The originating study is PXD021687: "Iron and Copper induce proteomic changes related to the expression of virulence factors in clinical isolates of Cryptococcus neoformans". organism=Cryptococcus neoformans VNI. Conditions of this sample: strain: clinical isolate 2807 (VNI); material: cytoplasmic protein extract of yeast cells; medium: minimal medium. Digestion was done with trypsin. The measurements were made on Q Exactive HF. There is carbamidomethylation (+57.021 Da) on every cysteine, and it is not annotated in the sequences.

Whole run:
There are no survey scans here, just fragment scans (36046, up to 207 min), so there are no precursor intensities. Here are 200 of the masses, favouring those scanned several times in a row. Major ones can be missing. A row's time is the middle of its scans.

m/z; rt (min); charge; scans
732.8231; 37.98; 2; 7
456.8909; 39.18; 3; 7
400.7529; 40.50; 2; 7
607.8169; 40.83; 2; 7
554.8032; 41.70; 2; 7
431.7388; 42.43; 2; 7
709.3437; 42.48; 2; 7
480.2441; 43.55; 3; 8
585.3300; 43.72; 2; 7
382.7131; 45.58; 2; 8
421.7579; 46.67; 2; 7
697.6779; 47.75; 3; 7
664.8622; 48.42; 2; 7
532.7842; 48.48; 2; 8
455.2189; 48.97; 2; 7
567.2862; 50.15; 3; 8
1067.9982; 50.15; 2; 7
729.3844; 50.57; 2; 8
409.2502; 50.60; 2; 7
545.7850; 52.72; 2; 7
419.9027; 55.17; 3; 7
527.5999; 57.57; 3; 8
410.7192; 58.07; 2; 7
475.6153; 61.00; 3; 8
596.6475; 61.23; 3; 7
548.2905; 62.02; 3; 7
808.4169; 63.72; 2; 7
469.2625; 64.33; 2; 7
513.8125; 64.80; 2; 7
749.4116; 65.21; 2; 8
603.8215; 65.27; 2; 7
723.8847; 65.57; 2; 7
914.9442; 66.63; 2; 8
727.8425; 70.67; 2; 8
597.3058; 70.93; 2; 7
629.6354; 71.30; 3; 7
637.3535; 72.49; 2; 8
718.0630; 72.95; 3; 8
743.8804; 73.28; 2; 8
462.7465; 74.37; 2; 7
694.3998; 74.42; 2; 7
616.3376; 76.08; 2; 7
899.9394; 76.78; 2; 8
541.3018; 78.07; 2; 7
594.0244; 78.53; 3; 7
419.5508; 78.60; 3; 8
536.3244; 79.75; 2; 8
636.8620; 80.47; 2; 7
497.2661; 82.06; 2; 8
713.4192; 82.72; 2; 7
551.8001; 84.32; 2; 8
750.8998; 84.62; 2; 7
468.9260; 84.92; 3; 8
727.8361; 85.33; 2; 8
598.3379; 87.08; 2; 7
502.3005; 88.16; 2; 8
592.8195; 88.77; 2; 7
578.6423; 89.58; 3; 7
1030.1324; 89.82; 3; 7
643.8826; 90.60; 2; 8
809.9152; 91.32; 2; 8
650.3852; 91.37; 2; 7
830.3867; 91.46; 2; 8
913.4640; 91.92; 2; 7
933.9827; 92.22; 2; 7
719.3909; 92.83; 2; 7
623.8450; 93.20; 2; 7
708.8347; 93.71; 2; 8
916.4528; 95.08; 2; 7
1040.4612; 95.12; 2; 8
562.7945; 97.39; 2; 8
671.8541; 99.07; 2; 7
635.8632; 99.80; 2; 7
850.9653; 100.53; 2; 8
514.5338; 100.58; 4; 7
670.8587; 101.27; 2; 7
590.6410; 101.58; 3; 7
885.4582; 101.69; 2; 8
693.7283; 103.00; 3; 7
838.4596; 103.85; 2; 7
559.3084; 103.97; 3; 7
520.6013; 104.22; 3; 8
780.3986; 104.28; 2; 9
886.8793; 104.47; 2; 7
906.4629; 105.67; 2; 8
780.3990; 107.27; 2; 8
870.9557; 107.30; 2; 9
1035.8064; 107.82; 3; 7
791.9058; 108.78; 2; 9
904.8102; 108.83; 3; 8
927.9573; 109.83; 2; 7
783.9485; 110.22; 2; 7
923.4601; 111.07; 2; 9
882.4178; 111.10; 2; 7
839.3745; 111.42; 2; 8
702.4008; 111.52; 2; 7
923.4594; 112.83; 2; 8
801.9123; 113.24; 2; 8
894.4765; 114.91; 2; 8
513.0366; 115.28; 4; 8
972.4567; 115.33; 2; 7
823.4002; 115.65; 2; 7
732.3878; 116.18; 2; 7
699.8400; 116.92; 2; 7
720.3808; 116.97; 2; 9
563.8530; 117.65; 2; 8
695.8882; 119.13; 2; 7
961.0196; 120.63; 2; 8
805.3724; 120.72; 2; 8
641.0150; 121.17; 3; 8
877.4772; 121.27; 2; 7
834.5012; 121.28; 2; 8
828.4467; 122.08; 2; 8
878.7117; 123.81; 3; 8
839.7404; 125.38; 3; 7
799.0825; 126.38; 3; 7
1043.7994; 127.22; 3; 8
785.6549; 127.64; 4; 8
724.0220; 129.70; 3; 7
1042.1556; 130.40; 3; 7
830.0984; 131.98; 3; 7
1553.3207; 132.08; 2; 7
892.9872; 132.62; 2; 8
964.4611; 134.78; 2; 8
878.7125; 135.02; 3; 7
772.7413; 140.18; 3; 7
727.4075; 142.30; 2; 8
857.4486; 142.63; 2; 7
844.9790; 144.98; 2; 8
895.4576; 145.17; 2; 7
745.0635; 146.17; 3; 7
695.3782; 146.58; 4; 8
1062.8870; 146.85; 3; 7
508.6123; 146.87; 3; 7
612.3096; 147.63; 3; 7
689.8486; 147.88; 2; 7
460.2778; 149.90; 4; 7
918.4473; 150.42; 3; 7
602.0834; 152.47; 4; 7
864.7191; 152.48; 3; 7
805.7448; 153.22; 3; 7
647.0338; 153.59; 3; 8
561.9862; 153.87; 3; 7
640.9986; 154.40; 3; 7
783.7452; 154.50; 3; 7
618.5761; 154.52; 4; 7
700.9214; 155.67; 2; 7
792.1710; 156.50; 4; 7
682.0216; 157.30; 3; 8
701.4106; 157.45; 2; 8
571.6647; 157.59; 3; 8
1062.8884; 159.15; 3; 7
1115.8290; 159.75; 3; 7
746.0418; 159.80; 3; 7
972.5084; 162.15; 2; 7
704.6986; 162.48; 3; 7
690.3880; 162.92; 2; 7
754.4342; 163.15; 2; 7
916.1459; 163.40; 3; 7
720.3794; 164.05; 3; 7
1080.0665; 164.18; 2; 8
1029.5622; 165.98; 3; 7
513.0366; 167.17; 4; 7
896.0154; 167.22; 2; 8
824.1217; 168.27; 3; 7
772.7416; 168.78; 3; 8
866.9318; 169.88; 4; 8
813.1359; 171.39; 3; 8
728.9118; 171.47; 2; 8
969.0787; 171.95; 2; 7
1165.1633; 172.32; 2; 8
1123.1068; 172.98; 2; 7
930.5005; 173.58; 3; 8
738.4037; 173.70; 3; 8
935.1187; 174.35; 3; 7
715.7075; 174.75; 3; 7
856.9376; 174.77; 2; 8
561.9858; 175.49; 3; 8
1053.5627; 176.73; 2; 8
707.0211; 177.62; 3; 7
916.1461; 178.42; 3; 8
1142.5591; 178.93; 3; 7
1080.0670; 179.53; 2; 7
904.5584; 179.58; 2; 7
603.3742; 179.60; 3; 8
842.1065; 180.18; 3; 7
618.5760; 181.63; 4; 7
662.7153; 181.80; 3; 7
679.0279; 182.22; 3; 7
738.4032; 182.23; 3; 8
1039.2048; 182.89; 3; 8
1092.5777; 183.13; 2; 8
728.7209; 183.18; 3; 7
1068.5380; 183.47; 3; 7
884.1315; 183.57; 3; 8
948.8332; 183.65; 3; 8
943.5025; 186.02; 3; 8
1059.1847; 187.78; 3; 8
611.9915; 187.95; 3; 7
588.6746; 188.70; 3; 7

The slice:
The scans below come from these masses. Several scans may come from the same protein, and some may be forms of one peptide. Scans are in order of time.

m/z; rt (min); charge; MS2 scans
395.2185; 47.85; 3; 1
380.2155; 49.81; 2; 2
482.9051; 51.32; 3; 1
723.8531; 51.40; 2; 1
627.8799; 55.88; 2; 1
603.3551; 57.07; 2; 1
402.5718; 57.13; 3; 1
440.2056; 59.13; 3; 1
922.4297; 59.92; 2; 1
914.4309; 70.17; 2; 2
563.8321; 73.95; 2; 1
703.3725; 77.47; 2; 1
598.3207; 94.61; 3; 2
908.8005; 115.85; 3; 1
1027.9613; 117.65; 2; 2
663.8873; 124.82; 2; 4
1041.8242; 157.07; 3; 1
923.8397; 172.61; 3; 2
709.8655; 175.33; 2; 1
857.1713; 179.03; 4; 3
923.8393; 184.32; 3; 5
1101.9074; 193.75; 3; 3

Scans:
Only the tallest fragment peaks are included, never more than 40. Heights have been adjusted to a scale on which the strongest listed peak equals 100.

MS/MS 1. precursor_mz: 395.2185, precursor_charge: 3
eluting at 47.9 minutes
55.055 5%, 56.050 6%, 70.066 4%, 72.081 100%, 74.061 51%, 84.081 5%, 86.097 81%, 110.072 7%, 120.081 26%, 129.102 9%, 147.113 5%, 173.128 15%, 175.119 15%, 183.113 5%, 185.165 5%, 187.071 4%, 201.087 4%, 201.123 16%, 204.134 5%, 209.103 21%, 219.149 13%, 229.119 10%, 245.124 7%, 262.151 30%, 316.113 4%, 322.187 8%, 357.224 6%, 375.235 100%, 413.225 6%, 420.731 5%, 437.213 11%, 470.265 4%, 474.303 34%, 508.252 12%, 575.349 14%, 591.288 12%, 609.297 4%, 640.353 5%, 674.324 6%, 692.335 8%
Interpretation: unknown

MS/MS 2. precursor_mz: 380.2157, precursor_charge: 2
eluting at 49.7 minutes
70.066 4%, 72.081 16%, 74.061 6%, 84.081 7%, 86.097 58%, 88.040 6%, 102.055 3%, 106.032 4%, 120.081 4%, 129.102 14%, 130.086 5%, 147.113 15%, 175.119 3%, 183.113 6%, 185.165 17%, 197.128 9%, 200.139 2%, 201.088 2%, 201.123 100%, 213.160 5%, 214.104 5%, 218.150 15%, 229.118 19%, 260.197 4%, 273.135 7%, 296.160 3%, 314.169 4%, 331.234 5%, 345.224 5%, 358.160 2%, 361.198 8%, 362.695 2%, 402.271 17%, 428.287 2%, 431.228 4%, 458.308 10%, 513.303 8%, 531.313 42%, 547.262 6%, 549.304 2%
Interpretation: DLEALAK (fairly high)
Fragment assignments: K-17 immonium (84.081); L/I immonium (86.097); a1 (88.040); E immonium (102.055); y1-18 (129.102); y1-17 (130.086); y1 (147.113); y2-18 (200.139); internal-EA (201.088); a2 (201.123); y2 (218.150); b2 (229.118); internal-LEA-18 (296.160); internal-LEA (314.169); y3 (331.234); b3 (358.160); y4 (402.271); y5-18 (513.303); y5 (531.313)

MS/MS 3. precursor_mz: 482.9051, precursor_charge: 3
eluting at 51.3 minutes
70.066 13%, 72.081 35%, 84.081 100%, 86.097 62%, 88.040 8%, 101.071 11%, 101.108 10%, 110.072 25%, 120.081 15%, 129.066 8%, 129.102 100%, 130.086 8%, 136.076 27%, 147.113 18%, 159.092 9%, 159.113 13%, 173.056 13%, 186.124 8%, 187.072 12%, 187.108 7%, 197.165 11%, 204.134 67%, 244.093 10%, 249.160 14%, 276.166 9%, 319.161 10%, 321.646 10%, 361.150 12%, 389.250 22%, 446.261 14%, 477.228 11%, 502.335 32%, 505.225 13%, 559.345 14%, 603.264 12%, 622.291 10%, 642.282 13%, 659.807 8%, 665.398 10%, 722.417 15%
Interpretation: KLYDWVHADDGK (high)
Fragment assignments: V immonium (72.081); K-17 immonium (84.081); L/I immonium (86.097); D immonium (88.040); a1 (101.108); H immonium (110.072); y1-18 (129.102); y1-17 (130.086); Y immonium (136.076); y1 (147.113); W immonium (159.092); internal-DG (173.056); y2-18 (186.124); internal-AD (187.072); y2-17 (187.108); y2 (204.134); y3 (319.161); y6^2 (321.646); p-17^3 (477.228); y5 (505.225); y10^2 (603.264); b10^2 (622.291); y6 (642.282); y11^2 (659.807)

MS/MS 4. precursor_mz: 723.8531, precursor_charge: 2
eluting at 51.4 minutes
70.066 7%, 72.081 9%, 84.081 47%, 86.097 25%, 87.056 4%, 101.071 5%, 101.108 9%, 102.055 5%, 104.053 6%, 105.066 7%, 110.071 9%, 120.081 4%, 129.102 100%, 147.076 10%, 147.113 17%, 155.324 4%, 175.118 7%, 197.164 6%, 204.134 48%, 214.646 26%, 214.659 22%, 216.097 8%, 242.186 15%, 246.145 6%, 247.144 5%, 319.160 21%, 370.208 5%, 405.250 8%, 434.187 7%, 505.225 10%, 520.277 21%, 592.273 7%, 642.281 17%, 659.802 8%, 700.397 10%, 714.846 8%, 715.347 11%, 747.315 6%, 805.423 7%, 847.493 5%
Same neutral mass as scan 3, in a different charge state and at about the same time. Recurring here: scan 3's y1, y2, y3, y5, y6 and y11^2.
Interpretation: KLYDWVHADDGK (high)
Fragment assignments: V immonium (72.081); K-17 immonium (84.081); L/I immonium (86.097); a1 (101.108); H immonium (110.071); y1-18 (129.102); y1 (147.113); y2 (204.134); b2 (242.186); y3 (319.160); b3 (405.250); y4 (434.187); y5 (505.225); b4 (520.277); y6 (642.281); y11^2 (659.802); p-18^2 (714.846); p-17^2 (715.347); b6 (805.423)

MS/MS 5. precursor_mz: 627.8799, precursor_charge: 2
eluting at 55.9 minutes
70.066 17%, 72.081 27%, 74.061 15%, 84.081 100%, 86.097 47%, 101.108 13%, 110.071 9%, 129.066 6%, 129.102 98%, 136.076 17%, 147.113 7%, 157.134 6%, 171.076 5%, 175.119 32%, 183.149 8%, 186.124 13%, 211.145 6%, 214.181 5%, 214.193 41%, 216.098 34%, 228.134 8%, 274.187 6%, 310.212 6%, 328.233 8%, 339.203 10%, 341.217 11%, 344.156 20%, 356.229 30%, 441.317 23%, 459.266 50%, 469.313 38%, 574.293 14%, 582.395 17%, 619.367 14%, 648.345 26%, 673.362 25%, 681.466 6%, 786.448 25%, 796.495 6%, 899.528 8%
Interpretation: KGGLIIVDNAVR (high)
Fragment assignments: V immonium (72.081); K-17 immonium (84.081); L/I immonium (86.097); a1 (101.108); y1 (175.119); b2 (186.124); internal-GGL (228.134); y2 (274.187); a4 (328.233); b4-17 (339.203); internal-GGLI (341.217); b4 (356.229); a5 (441.317); y4 (459.266); b5 (469.313); y5 (574.293); b6 (582.395); p-17^2 (619.367); y6 (673.362); b7 (681.466); y7 (786.448); b8 (796.495); y8 (899.528)

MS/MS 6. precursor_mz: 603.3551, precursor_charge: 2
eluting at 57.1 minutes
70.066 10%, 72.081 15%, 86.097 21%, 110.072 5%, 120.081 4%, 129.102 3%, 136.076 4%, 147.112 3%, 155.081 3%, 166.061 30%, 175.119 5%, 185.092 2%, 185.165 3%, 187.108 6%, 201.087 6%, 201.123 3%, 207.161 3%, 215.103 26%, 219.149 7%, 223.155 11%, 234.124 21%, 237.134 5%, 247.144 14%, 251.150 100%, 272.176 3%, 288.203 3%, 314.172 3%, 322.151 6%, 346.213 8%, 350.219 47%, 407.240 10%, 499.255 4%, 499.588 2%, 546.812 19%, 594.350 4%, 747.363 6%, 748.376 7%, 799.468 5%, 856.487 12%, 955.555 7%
Interpretation: IHVGPAIETLR (high)
Fragment assignments: P immonium (70.066); V immonium (72.081); L/I immonium (86.097); H immonium (110.072); internal-GP (155.081); y1 (175.119); a2 (223.155); internal-HV (237.134); b2 (251.150); y2 (288.203); internal-AIE (314.172); b3 (350.219); b4 (407.240); y10^2 (546.812); p-18^2 (594.350); y7 (799.468); y8 (856.487); y9 (955.555)

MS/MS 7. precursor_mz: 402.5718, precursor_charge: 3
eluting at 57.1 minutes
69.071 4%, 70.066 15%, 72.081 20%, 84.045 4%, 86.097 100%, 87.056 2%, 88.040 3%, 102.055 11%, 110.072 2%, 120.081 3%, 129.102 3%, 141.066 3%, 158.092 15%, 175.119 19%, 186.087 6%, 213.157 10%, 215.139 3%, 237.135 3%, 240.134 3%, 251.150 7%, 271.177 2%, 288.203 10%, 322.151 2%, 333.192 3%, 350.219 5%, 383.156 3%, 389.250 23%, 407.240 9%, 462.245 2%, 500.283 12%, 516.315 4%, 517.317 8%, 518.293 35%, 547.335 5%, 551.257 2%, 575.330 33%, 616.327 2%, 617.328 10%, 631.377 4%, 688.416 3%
Same neutral mass as scan 6, at another charge and at about the same time. Recurring here: scan 6's b2, b3, b4, y1 and y2.
Interpretation: IHVGPAIETLR (high)
Fragment assignments: P immonium (70.066); V immonium (72.081); E-18 immonium (84.045); L/I immonium (86.097); E immonium (102.055); H immonium (110.072); y1-17 (158.092); y1 (175.119); internal-TL (215.139); internal-HV (237.135); b2 (251.150); y2-17 (271.177); y2 (288.203); b3 (350.219); y3 (389.250); b4 (407.240); y4-18 (500.283); y4 (518.293); a6 (547.335); b6 (575.330); y5 (631.377); b7 (688.416)

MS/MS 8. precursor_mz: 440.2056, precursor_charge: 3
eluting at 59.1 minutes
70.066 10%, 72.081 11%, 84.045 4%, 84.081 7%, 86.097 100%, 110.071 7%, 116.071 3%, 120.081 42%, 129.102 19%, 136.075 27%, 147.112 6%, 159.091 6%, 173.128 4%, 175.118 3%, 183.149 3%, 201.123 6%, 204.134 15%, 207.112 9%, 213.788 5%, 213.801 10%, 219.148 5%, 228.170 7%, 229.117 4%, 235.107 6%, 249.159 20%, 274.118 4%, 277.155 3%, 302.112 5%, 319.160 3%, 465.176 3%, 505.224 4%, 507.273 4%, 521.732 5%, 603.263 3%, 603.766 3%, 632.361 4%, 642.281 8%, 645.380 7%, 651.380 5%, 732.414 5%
Relative to scan 4, this peptide measures about 128.10 Da lighter. The peaks in common include scan 4's y1, y2, y3, y5 and y6. Moved by the same mass: that scan's b3 to 277.155 (b2 here).
Interpretation: LYDWVHADDGK (high)
Fragment assignments: V immonium (72.081); K-17 immonium (84.081); L/I immonium (86.097); H immonium (110.071); y1-18 (129.102); Y immonium (136.075); y1 (147.112); W immonium (159.091); y2 (204.134); a2 (249.159); internal-DW-28 (274.118); b2 (277.155); internal-DW (302.112); y3 (319.160); internal-YDW (465.176); y5 (505.224); y9^2 (521.732); y10^2 (603.263); y10^2 M+1 (603.766); y6 (642.281)

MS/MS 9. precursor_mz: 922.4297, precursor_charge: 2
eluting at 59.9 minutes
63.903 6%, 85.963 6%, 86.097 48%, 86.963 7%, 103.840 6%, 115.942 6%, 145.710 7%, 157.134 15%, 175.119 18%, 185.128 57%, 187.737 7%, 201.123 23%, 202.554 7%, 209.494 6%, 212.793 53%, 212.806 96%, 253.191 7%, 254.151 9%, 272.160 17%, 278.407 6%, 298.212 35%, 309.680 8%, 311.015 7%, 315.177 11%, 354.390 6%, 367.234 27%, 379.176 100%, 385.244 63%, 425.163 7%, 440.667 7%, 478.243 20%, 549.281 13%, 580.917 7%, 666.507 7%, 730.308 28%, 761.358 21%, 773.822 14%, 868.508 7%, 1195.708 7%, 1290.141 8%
Interpretation: IALSPEEDNNPDAVGM[Oxidation]R (high)
Fragment assignments: L/I immonium (86.097); a2 (157.134); y1 (175.119); b2 (185.128); internal-LS (201.123); internal-ALS-18 (254.151); internal-ALS (272.160); b3 (298.212); y3-64 (315.177); b4-18 (367.234); y3 (379.176); b4 (385.244); y4 (478.243); y5 (549.281); y13^2 (730.308); y7 (761.358); y14^2 (773.822)

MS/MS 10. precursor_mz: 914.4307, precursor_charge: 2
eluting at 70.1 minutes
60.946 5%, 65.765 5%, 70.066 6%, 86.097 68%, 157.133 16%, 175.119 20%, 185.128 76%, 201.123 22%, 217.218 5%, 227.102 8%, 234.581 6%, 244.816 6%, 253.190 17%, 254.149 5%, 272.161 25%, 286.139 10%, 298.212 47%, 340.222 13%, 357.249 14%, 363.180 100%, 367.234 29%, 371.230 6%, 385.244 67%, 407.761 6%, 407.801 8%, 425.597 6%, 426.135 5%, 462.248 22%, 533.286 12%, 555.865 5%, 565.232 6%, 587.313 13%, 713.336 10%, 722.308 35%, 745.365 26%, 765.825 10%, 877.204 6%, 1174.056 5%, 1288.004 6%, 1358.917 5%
Relative to scan 9, the neutral mass is about 16.00 Da lighter. The peaks in common include scan 9's b2, b3, b4 and y1. Moved by the same mass, divided by the ion's charge: scan 9's y3 to 363.180, y4 to 462.248, y5 to 533.286, y7 to 745.365, y13^2 to 722.308.
Interpretation: IALSPEEDNNPDAVGMR (high)
Fragment assignments: P immonium (70.066); L/I immonium (86.097); a2 (157.133); y1 (175.119); b2 (185.128); internal-LS (201.123); internal-PE (227.102); internal-ALS-18 (254.149); internal-ALS (272.161); internal-DAV (286.139); b3 (298.212); a4 (357.249); y3 (363.180); b4-18 (367.234); b4 (385.244); y4 (462.248); y5 (533.286); y13^2 (722.308); y7 (745.365); y14^2 (765.825)

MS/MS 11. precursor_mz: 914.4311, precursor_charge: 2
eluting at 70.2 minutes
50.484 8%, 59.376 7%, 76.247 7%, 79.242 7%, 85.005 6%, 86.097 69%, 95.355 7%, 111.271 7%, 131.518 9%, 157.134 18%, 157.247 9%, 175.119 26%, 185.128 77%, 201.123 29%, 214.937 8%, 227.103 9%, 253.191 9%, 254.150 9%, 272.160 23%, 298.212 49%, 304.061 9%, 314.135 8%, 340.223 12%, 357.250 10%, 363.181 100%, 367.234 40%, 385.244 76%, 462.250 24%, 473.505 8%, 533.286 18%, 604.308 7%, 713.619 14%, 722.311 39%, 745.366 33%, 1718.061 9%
The same precursor as scan 10 and at about the same time. Shared peaks include scan 10's b3, b4, y1, y3, y4, y5, y7 and y13^2.
Interpretation: IALSPEEDNNPDAVGMR (high)
Fragment assignments: L/I immonium (86.097); a2 (157.134); y1 (175.119); b2 (185.128); internal-LS (201.123); internal-PE (227.103); internal-ALS-18 (254.150); internal-ALS (272.160); b3 (298.212); internal-SPE (314.135); a4 (357.250); y3 (363.181); b4-18 (367.234); b4 (385.244); y4 (462.250); y5 (533.286); y13^2 (722.311); y7 (745.366)

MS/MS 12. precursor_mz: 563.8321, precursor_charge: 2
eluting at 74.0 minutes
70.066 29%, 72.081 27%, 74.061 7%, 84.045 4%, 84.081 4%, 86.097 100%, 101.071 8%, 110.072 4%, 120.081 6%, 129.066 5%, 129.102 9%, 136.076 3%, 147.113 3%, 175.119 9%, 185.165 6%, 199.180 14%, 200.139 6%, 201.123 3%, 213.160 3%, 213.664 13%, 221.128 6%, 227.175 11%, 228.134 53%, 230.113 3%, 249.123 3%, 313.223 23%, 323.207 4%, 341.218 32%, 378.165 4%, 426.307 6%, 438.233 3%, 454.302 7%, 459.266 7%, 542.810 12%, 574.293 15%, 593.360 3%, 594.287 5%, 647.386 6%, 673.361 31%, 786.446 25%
Relative to scan 5, the neutral mass is about 128.10 Da lighter. The peaks in common include that scan's y1, y4, y5, y6 and y7. Shifted by that mass: scan 5's b4 to 228.134 (b3 here), b5 to 341.218 (b4 here), b6 to 454.302 (b5 here).
Interpretation: GGLIIVDNAVR (high)
Fragment assignments: V immonium (72.081); L/I immonium (86.097); y1 (175.119); internal-IV-28 (185.165); internal-LI-28 (199.180); a3 (200.139); internal-IV (213.160); internal-LI (227.175); b3 (228.134); a4 (313.223); b4-18 (323.207); b4 (341.218); a5 (426.307); b5 (454.302); y4 (459.266); y5 (574.293); y6 (673.361); y7 (786.446)

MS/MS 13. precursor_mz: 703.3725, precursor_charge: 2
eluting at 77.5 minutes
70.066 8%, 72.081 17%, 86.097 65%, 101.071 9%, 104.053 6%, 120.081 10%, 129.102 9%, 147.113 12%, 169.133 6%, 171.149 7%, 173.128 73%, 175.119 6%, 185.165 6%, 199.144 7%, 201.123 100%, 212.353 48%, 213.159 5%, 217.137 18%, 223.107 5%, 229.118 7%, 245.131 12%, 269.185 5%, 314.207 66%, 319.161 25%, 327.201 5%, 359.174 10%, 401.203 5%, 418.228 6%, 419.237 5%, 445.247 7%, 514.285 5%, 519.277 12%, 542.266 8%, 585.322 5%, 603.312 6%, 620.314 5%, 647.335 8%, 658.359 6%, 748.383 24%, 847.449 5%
Interpretation: SILMNVTQTVGDK (high)
Fragment assignments: V immonium (72.081); L/I immonium (86.097); Q immonium (101.071); M immonium (104.053); y1-18 (129.102); y1 (147.113); a2 (173.128); b2 (201.123); internal-LM-28 (217.137); internal-LM (245.131); b3 (314.207); y3 (319.161); internal-LMN (359.174); y4-17 (401.203); y4 (418.228); b4 (445.247); y5 (519.277); b5-17 (542.266); y11^2 (603.312); y6 (647.335); b6 (658.359); y7 (748.383); y8 (847.449)

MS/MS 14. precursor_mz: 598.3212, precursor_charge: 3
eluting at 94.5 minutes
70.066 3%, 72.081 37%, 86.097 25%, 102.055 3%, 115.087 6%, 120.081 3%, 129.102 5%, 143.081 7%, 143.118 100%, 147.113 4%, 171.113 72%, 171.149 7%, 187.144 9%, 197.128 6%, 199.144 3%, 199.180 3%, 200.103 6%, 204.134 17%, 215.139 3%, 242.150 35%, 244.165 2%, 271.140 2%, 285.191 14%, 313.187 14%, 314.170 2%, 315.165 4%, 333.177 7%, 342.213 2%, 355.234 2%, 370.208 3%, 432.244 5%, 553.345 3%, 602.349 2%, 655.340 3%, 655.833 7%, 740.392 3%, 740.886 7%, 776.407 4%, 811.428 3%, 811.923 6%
Interpretation: unknown
A peptide near this m/z would explain some peaks: AVAAGILQDVHDAVVEGK, charge 3, m/z 597.99; its peaks: y1 (147.113); b2 (171.113); y2 (204.134); b3 (242.150); b4 (313.187); y3 (333.177); b5 (370.208); y4 (432.244); y6 (602.349)

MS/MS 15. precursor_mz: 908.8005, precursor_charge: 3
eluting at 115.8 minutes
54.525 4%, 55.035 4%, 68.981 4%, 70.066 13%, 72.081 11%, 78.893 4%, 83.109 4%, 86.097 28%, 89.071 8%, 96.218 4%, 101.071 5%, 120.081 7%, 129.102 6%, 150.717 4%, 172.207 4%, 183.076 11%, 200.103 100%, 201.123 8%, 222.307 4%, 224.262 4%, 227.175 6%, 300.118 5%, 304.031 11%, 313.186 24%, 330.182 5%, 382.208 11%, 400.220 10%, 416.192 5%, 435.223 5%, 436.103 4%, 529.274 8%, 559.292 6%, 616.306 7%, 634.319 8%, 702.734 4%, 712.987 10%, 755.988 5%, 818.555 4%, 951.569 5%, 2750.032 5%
Interpretation: AQISFSPDSPLPFVGLAGTPHEEISK (low)
Fragment assignments: P immonium (70.066); V immonium (72.081); L/I immonium (86.097); Q immonium (101.071); F immonium (120.081); y1-18 (129.102); b2-17 (183.076); b2 (200.103); internal-IS (201.123); internal-SPD (300.118); b3 (313.186); b4-18 (382.208); b4 (400.220); internal-ISFS (435.223); b5-18 (529.274); b6-18 (616.306); b6 (634.319)

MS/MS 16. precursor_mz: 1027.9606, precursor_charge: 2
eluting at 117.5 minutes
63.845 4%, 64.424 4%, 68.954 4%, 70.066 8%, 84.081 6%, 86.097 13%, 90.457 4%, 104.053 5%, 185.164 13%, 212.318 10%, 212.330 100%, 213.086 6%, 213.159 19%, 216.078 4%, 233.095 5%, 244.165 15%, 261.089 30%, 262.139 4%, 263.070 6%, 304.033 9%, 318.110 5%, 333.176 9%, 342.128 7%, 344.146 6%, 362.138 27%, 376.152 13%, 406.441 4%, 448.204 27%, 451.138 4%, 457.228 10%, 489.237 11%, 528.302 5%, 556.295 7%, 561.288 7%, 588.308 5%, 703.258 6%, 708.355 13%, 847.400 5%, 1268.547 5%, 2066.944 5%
Interpretation: METPDEGPYDLVFIDADK (fairly high)
Fragment assignments: P immonium (70.066); K-17 immonium (84.081); L/I immonium (86.097); M immonium (104.053); a2 (233.095); b2 (261.089); y2 (262.139); y3 (333.176); internal-PDE (342.128); b3 (362.138); internal-PYD (376.152); y4 (448.204); internal-PYDL (489.237); y5 (561.288); b6 (703.258); y6 (708.355); y15^2 (847.400)

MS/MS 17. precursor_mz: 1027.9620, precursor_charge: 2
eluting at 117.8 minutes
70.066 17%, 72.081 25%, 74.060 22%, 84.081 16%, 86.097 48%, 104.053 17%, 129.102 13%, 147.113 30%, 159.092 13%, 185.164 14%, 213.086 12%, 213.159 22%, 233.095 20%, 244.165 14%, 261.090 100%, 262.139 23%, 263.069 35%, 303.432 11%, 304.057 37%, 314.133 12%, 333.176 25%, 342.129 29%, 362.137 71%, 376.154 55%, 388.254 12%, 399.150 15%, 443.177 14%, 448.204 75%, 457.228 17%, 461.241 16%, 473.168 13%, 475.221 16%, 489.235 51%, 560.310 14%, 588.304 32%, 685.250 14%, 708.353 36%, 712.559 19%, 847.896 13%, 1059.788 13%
Same precursor as scan 16 and at about the same time. Recurring here: scan 16's b2, b3, y2, y3, y4 and y6.
Interpretation: METPDEGPYDLVFIDADK (fairly high)
Fragment assignments: P immonium (70.066); V immonium (72.081); T immonium (74.060); K-17 immonium (84.081); L/I immonium (86.097); M immonium (104.053); y1-18 (129.102); y1 (147.113); internal-LV-28 (185.164); internal-PD (213.086); internal-LV (213.159); a2 (233.095); b2 (261.090); y2 (262.139); internal-TPD (314.133); y3 (333.176); internal-PDE (342.129); b3 (362.137); internal-PDEG (399.150); internal-ETPD (443.177); y4 (448.204); internal-PYDL (489.235); internal-PYDLV (588.304); b6-18 (685.250); y6 (708.353)

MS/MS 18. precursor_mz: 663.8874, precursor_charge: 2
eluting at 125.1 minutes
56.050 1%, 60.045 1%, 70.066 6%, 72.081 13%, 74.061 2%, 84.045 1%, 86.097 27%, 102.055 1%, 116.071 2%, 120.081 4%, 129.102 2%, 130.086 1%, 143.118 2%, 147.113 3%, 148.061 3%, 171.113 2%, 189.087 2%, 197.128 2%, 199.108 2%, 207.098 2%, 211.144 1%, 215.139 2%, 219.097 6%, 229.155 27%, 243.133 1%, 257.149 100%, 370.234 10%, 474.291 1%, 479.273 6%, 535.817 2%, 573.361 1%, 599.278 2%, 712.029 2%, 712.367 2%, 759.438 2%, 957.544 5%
Interpretation: no reliable match

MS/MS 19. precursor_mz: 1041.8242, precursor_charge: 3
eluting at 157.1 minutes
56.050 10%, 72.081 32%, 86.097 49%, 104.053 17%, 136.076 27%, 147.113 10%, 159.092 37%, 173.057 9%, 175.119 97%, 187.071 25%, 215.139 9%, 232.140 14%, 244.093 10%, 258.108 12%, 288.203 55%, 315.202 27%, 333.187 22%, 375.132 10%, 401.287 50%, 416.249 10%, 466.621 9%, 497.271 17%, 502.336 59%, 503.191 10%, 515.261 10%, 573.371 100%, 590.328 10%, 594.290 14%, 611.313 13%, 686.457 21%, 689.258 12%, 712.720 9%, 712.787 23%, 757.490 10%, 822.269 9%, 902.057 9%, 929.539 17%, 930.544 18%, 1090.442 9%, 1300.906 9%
Interpretation: no peptide assigned

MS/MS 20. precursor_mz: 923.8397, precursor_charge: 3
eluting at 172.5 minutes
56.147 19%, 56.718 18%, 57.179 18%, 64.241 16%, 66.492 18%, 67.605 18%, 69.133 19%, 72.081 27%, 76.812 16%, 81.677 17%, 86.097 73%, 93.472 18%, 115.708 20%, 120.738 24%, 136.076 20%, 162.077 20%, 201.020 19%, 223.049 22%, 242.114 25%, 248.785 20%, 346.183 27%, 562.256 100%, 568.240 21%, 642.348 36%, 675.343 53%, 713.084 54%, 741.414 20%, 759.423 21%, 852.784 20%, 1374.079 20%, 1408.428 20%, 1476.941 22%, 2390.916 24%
Interpretation: STALSSIVPSGASPILSNLLSVLSENGR (low)
Fragment assignments: V immonium (72.081); L/I immonium (86.097); b3-18 (242.114); y3 (346.183); y5 (562.256); b7-18 (642.348); y6 (675.343); b8-18 (741.414); b8 (759.423)

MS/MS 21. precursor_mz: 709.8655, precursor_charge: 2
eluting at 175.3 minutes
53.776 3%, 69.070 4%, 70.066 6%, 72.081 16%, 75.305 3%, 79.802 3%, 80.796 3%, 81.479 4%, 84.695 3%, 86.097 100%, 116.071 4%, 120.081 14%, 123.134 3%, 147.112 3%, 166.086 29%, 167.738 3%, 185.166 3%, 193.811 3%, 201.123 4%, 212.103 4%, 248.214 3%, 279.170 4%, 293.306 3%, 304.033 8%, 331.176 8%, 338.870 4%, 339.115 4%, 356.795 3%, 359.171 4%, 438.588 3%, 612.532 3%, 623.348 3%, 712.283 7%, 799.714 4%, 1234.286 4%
Interpretation: unknown

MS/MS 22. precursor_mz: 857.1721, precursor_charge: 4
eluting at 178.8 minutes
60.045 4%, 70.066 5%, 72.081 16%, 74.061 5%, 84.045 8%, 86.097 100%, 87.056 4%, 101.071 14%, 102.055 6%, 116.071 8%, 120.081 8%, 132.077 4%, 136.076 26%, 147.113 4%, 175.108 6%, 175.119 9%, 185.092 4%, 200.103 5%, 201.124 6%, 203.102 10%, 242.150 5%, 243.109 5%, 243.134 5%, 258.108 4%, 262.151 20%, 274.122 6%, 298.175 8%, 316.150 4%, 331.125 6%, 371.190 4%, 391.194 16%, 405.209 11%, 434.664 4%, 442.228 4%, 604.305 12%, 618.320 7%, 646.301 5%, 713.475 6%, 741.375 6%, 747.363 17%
Interpretation: no peptide assigned

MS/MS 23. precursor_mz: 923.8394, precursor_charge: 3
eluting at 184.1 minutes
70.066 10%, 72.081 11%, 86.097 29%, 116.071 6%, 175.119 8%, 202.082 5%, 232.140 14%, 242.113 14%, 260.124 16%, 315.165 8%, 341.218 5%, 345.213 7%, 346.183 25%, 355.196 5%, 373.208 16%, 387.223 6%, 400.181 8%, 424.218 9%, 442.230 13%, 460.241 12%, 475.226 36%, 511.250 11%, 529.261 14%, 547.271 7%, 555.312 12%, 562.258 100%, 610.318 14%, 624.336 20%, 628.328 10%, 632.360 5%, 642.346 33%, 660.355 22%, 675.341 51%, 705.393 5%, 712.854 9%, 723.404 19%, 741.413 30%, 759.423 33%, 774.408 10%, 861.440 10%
Interpretation: STALSSIVPSGASPILSNLLSVLSENGR (high)
Fragment assignments: P immonium (70.066); V immonium (72.081); L/I immonium (86.097); y1 (175.119); internal-SN (202.082); y2 (232.140); b3-18 (242.113); b3 (260.124); internal-LSN (315.165); internal-NLL (341.218); a4 (345.213); y3 (346.183); b4-18 (355.196); b4 (373.208); internal-SSIV (387.223); internal-PSGAS (400.181); b5-18 (442.230); b5 (460.241); y4 (475.226); b6-18 (529.261); b6 (547.271); y5 (562.258); a7 (632.360); b7-18 (642.346); b7 (660.355); y6 (675.341); b8-18 (741.413); b8 (759.423); y7 (774.408); y8 (861.440)

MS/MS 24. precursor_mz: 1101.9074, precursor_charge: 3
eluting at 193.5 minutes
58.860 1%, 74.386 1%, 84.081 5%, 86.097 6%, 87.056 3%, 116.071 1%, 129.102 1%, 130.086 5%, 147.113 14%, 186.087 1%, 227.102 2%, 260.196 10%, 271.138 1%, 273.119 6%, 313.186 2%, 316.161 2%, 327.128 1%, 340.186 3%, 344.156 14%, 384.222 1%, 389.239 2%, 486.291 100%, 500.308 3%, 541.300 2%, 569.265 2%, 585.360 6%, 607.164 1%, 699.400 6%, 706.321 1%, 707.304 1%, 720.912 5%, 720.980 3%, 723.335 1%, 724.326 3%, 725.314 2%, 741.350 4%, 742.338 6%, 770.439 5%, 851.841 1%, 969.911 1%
Interpretation: IVSDSVENNEGAPTPMLSINGLGLKALEGHIK (very low)
Fragment assignments: K-17 immonium (84.081); L/I immonium (86.097); N immonium (87.056); y1-18 (129.102); y1-17 (130.086); y1 (147.113); y2 (260.196); y6-17^2 (340.186); y7^2 (384.222)

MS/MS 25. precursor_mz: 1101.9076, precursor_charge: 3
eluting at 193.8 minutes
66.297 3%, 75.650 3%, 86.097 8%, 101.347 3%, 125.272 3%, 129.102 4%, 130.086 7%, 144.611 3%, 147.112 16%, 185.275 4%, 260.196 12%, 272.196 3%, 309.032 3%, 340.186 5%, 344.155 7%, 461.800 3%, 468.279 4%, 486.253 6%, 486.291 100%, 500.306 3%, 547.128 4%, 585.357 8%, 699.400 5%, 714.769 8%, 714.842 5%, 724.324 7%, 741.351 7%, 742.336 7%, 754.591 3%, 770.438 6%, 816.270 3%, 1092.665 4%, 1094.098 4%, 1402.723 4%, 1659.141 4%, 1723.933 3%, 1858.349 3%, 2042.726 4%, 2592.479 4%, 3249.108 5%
Interpretation: TVLATVPGLKHGETQGPKNELGVPIMTDESGK (low)
Fragment assignments: L/I immonium (86.097); y1-18 (129.102); y1-17 (130.086); y1 (147.112); b5-18 (468.279); b5 (486.291); b6 (585.357)

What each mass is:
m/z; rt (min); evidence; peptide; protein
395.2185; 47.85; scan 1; unlabelled; -
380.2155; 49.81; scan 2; DLEALAK; ATP synthase subunit 5, mitochondrial (J9VQS6)
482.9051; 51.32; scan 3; KLYDWVHADDGK; O-methyltransferase (J9VR65)
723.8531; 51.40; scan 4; KLYDWVHADDGK; O-methyltransferase (J9VR65)
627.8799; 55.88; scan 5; KGGLIIVDNAVR; O-methyltransferase (J9VR65)
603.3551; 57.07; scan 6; IHVGPAIETLR; O-methyltransferase (J9VR65)
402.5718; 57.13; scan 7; IHVGPAIETLR; O-methyltransferase (J9VR65)
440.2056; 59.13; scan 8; LYDWVHADDGK; O-methyltransferase (J9VR65)
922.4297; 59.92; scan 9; IALSPEEDNNPDAVGM[Oxidation]R; O-methyltransferase (J9VR65)
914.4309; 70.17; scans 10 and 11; IALSPEEDNNPDAVGMR; O-methyltransferase (J9VR65)
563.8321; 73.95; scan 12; GGLIIVDNAVR; O-methyltransferase (J9VR65)
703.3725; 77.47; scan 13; SILMNVTQTVGDK; O-methyltransferase (J9VR65)
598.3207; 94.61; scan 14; unlabelled; -
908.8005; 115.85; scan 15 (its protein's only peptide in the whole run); AQISFSPDSPLPFVGLAGTPHEEISK (uncertain); Lactam utilization protein lamB (J9W176), if the peptide is right (rests on one peptide)
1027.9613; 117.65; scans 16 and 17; METPDEGPYDLVFIDADK; O-methyltransferase (J9VR65)
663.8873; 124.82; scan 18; unlabelled; -
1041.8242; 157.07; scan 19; unlabelled; -
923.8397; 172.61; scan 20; STALSSIVPSGASPILSNLLSVLSENGR (uncertain); ATP synthase subunit 5, mitochondrial (J9VQS6), if the peptide is right
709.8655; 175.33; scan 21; unlabelled; -
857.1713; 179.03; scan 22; unlabelled; -
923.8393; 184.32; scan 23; STALSSIVPSGASPILSNLLSVLSENGR; ATP synthase subunit 5, mitochondrial (J9VQS6)
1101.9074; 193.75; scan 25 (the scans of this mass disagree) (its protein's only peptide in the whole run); TVLATVPGLKHGETQGPKNELGVPIMTDESGK (uncertain); Uncharacterized protein (J9VPJ4), if the peptide is right (rests on one peptide)

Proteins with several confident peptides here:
- Scans 2 and 23: 2 peptides of ATP synthase subunit 5, mitochondrial (CNAG_01204, J9VQS6). These scans cover residues 48-54 and 84-111 of its 208 residues. Scan 20 may belong here too.
- Scans 3, 4, 5, 6, 7, 8, 9, 10, 11, 12, 13, 16 and 17: 8 peptides of O-methyltransferase (CNAG_04195, J9VR65). These scans cover residues 190-200, 202-219, 235-246 and 250-291 of its 303 residues.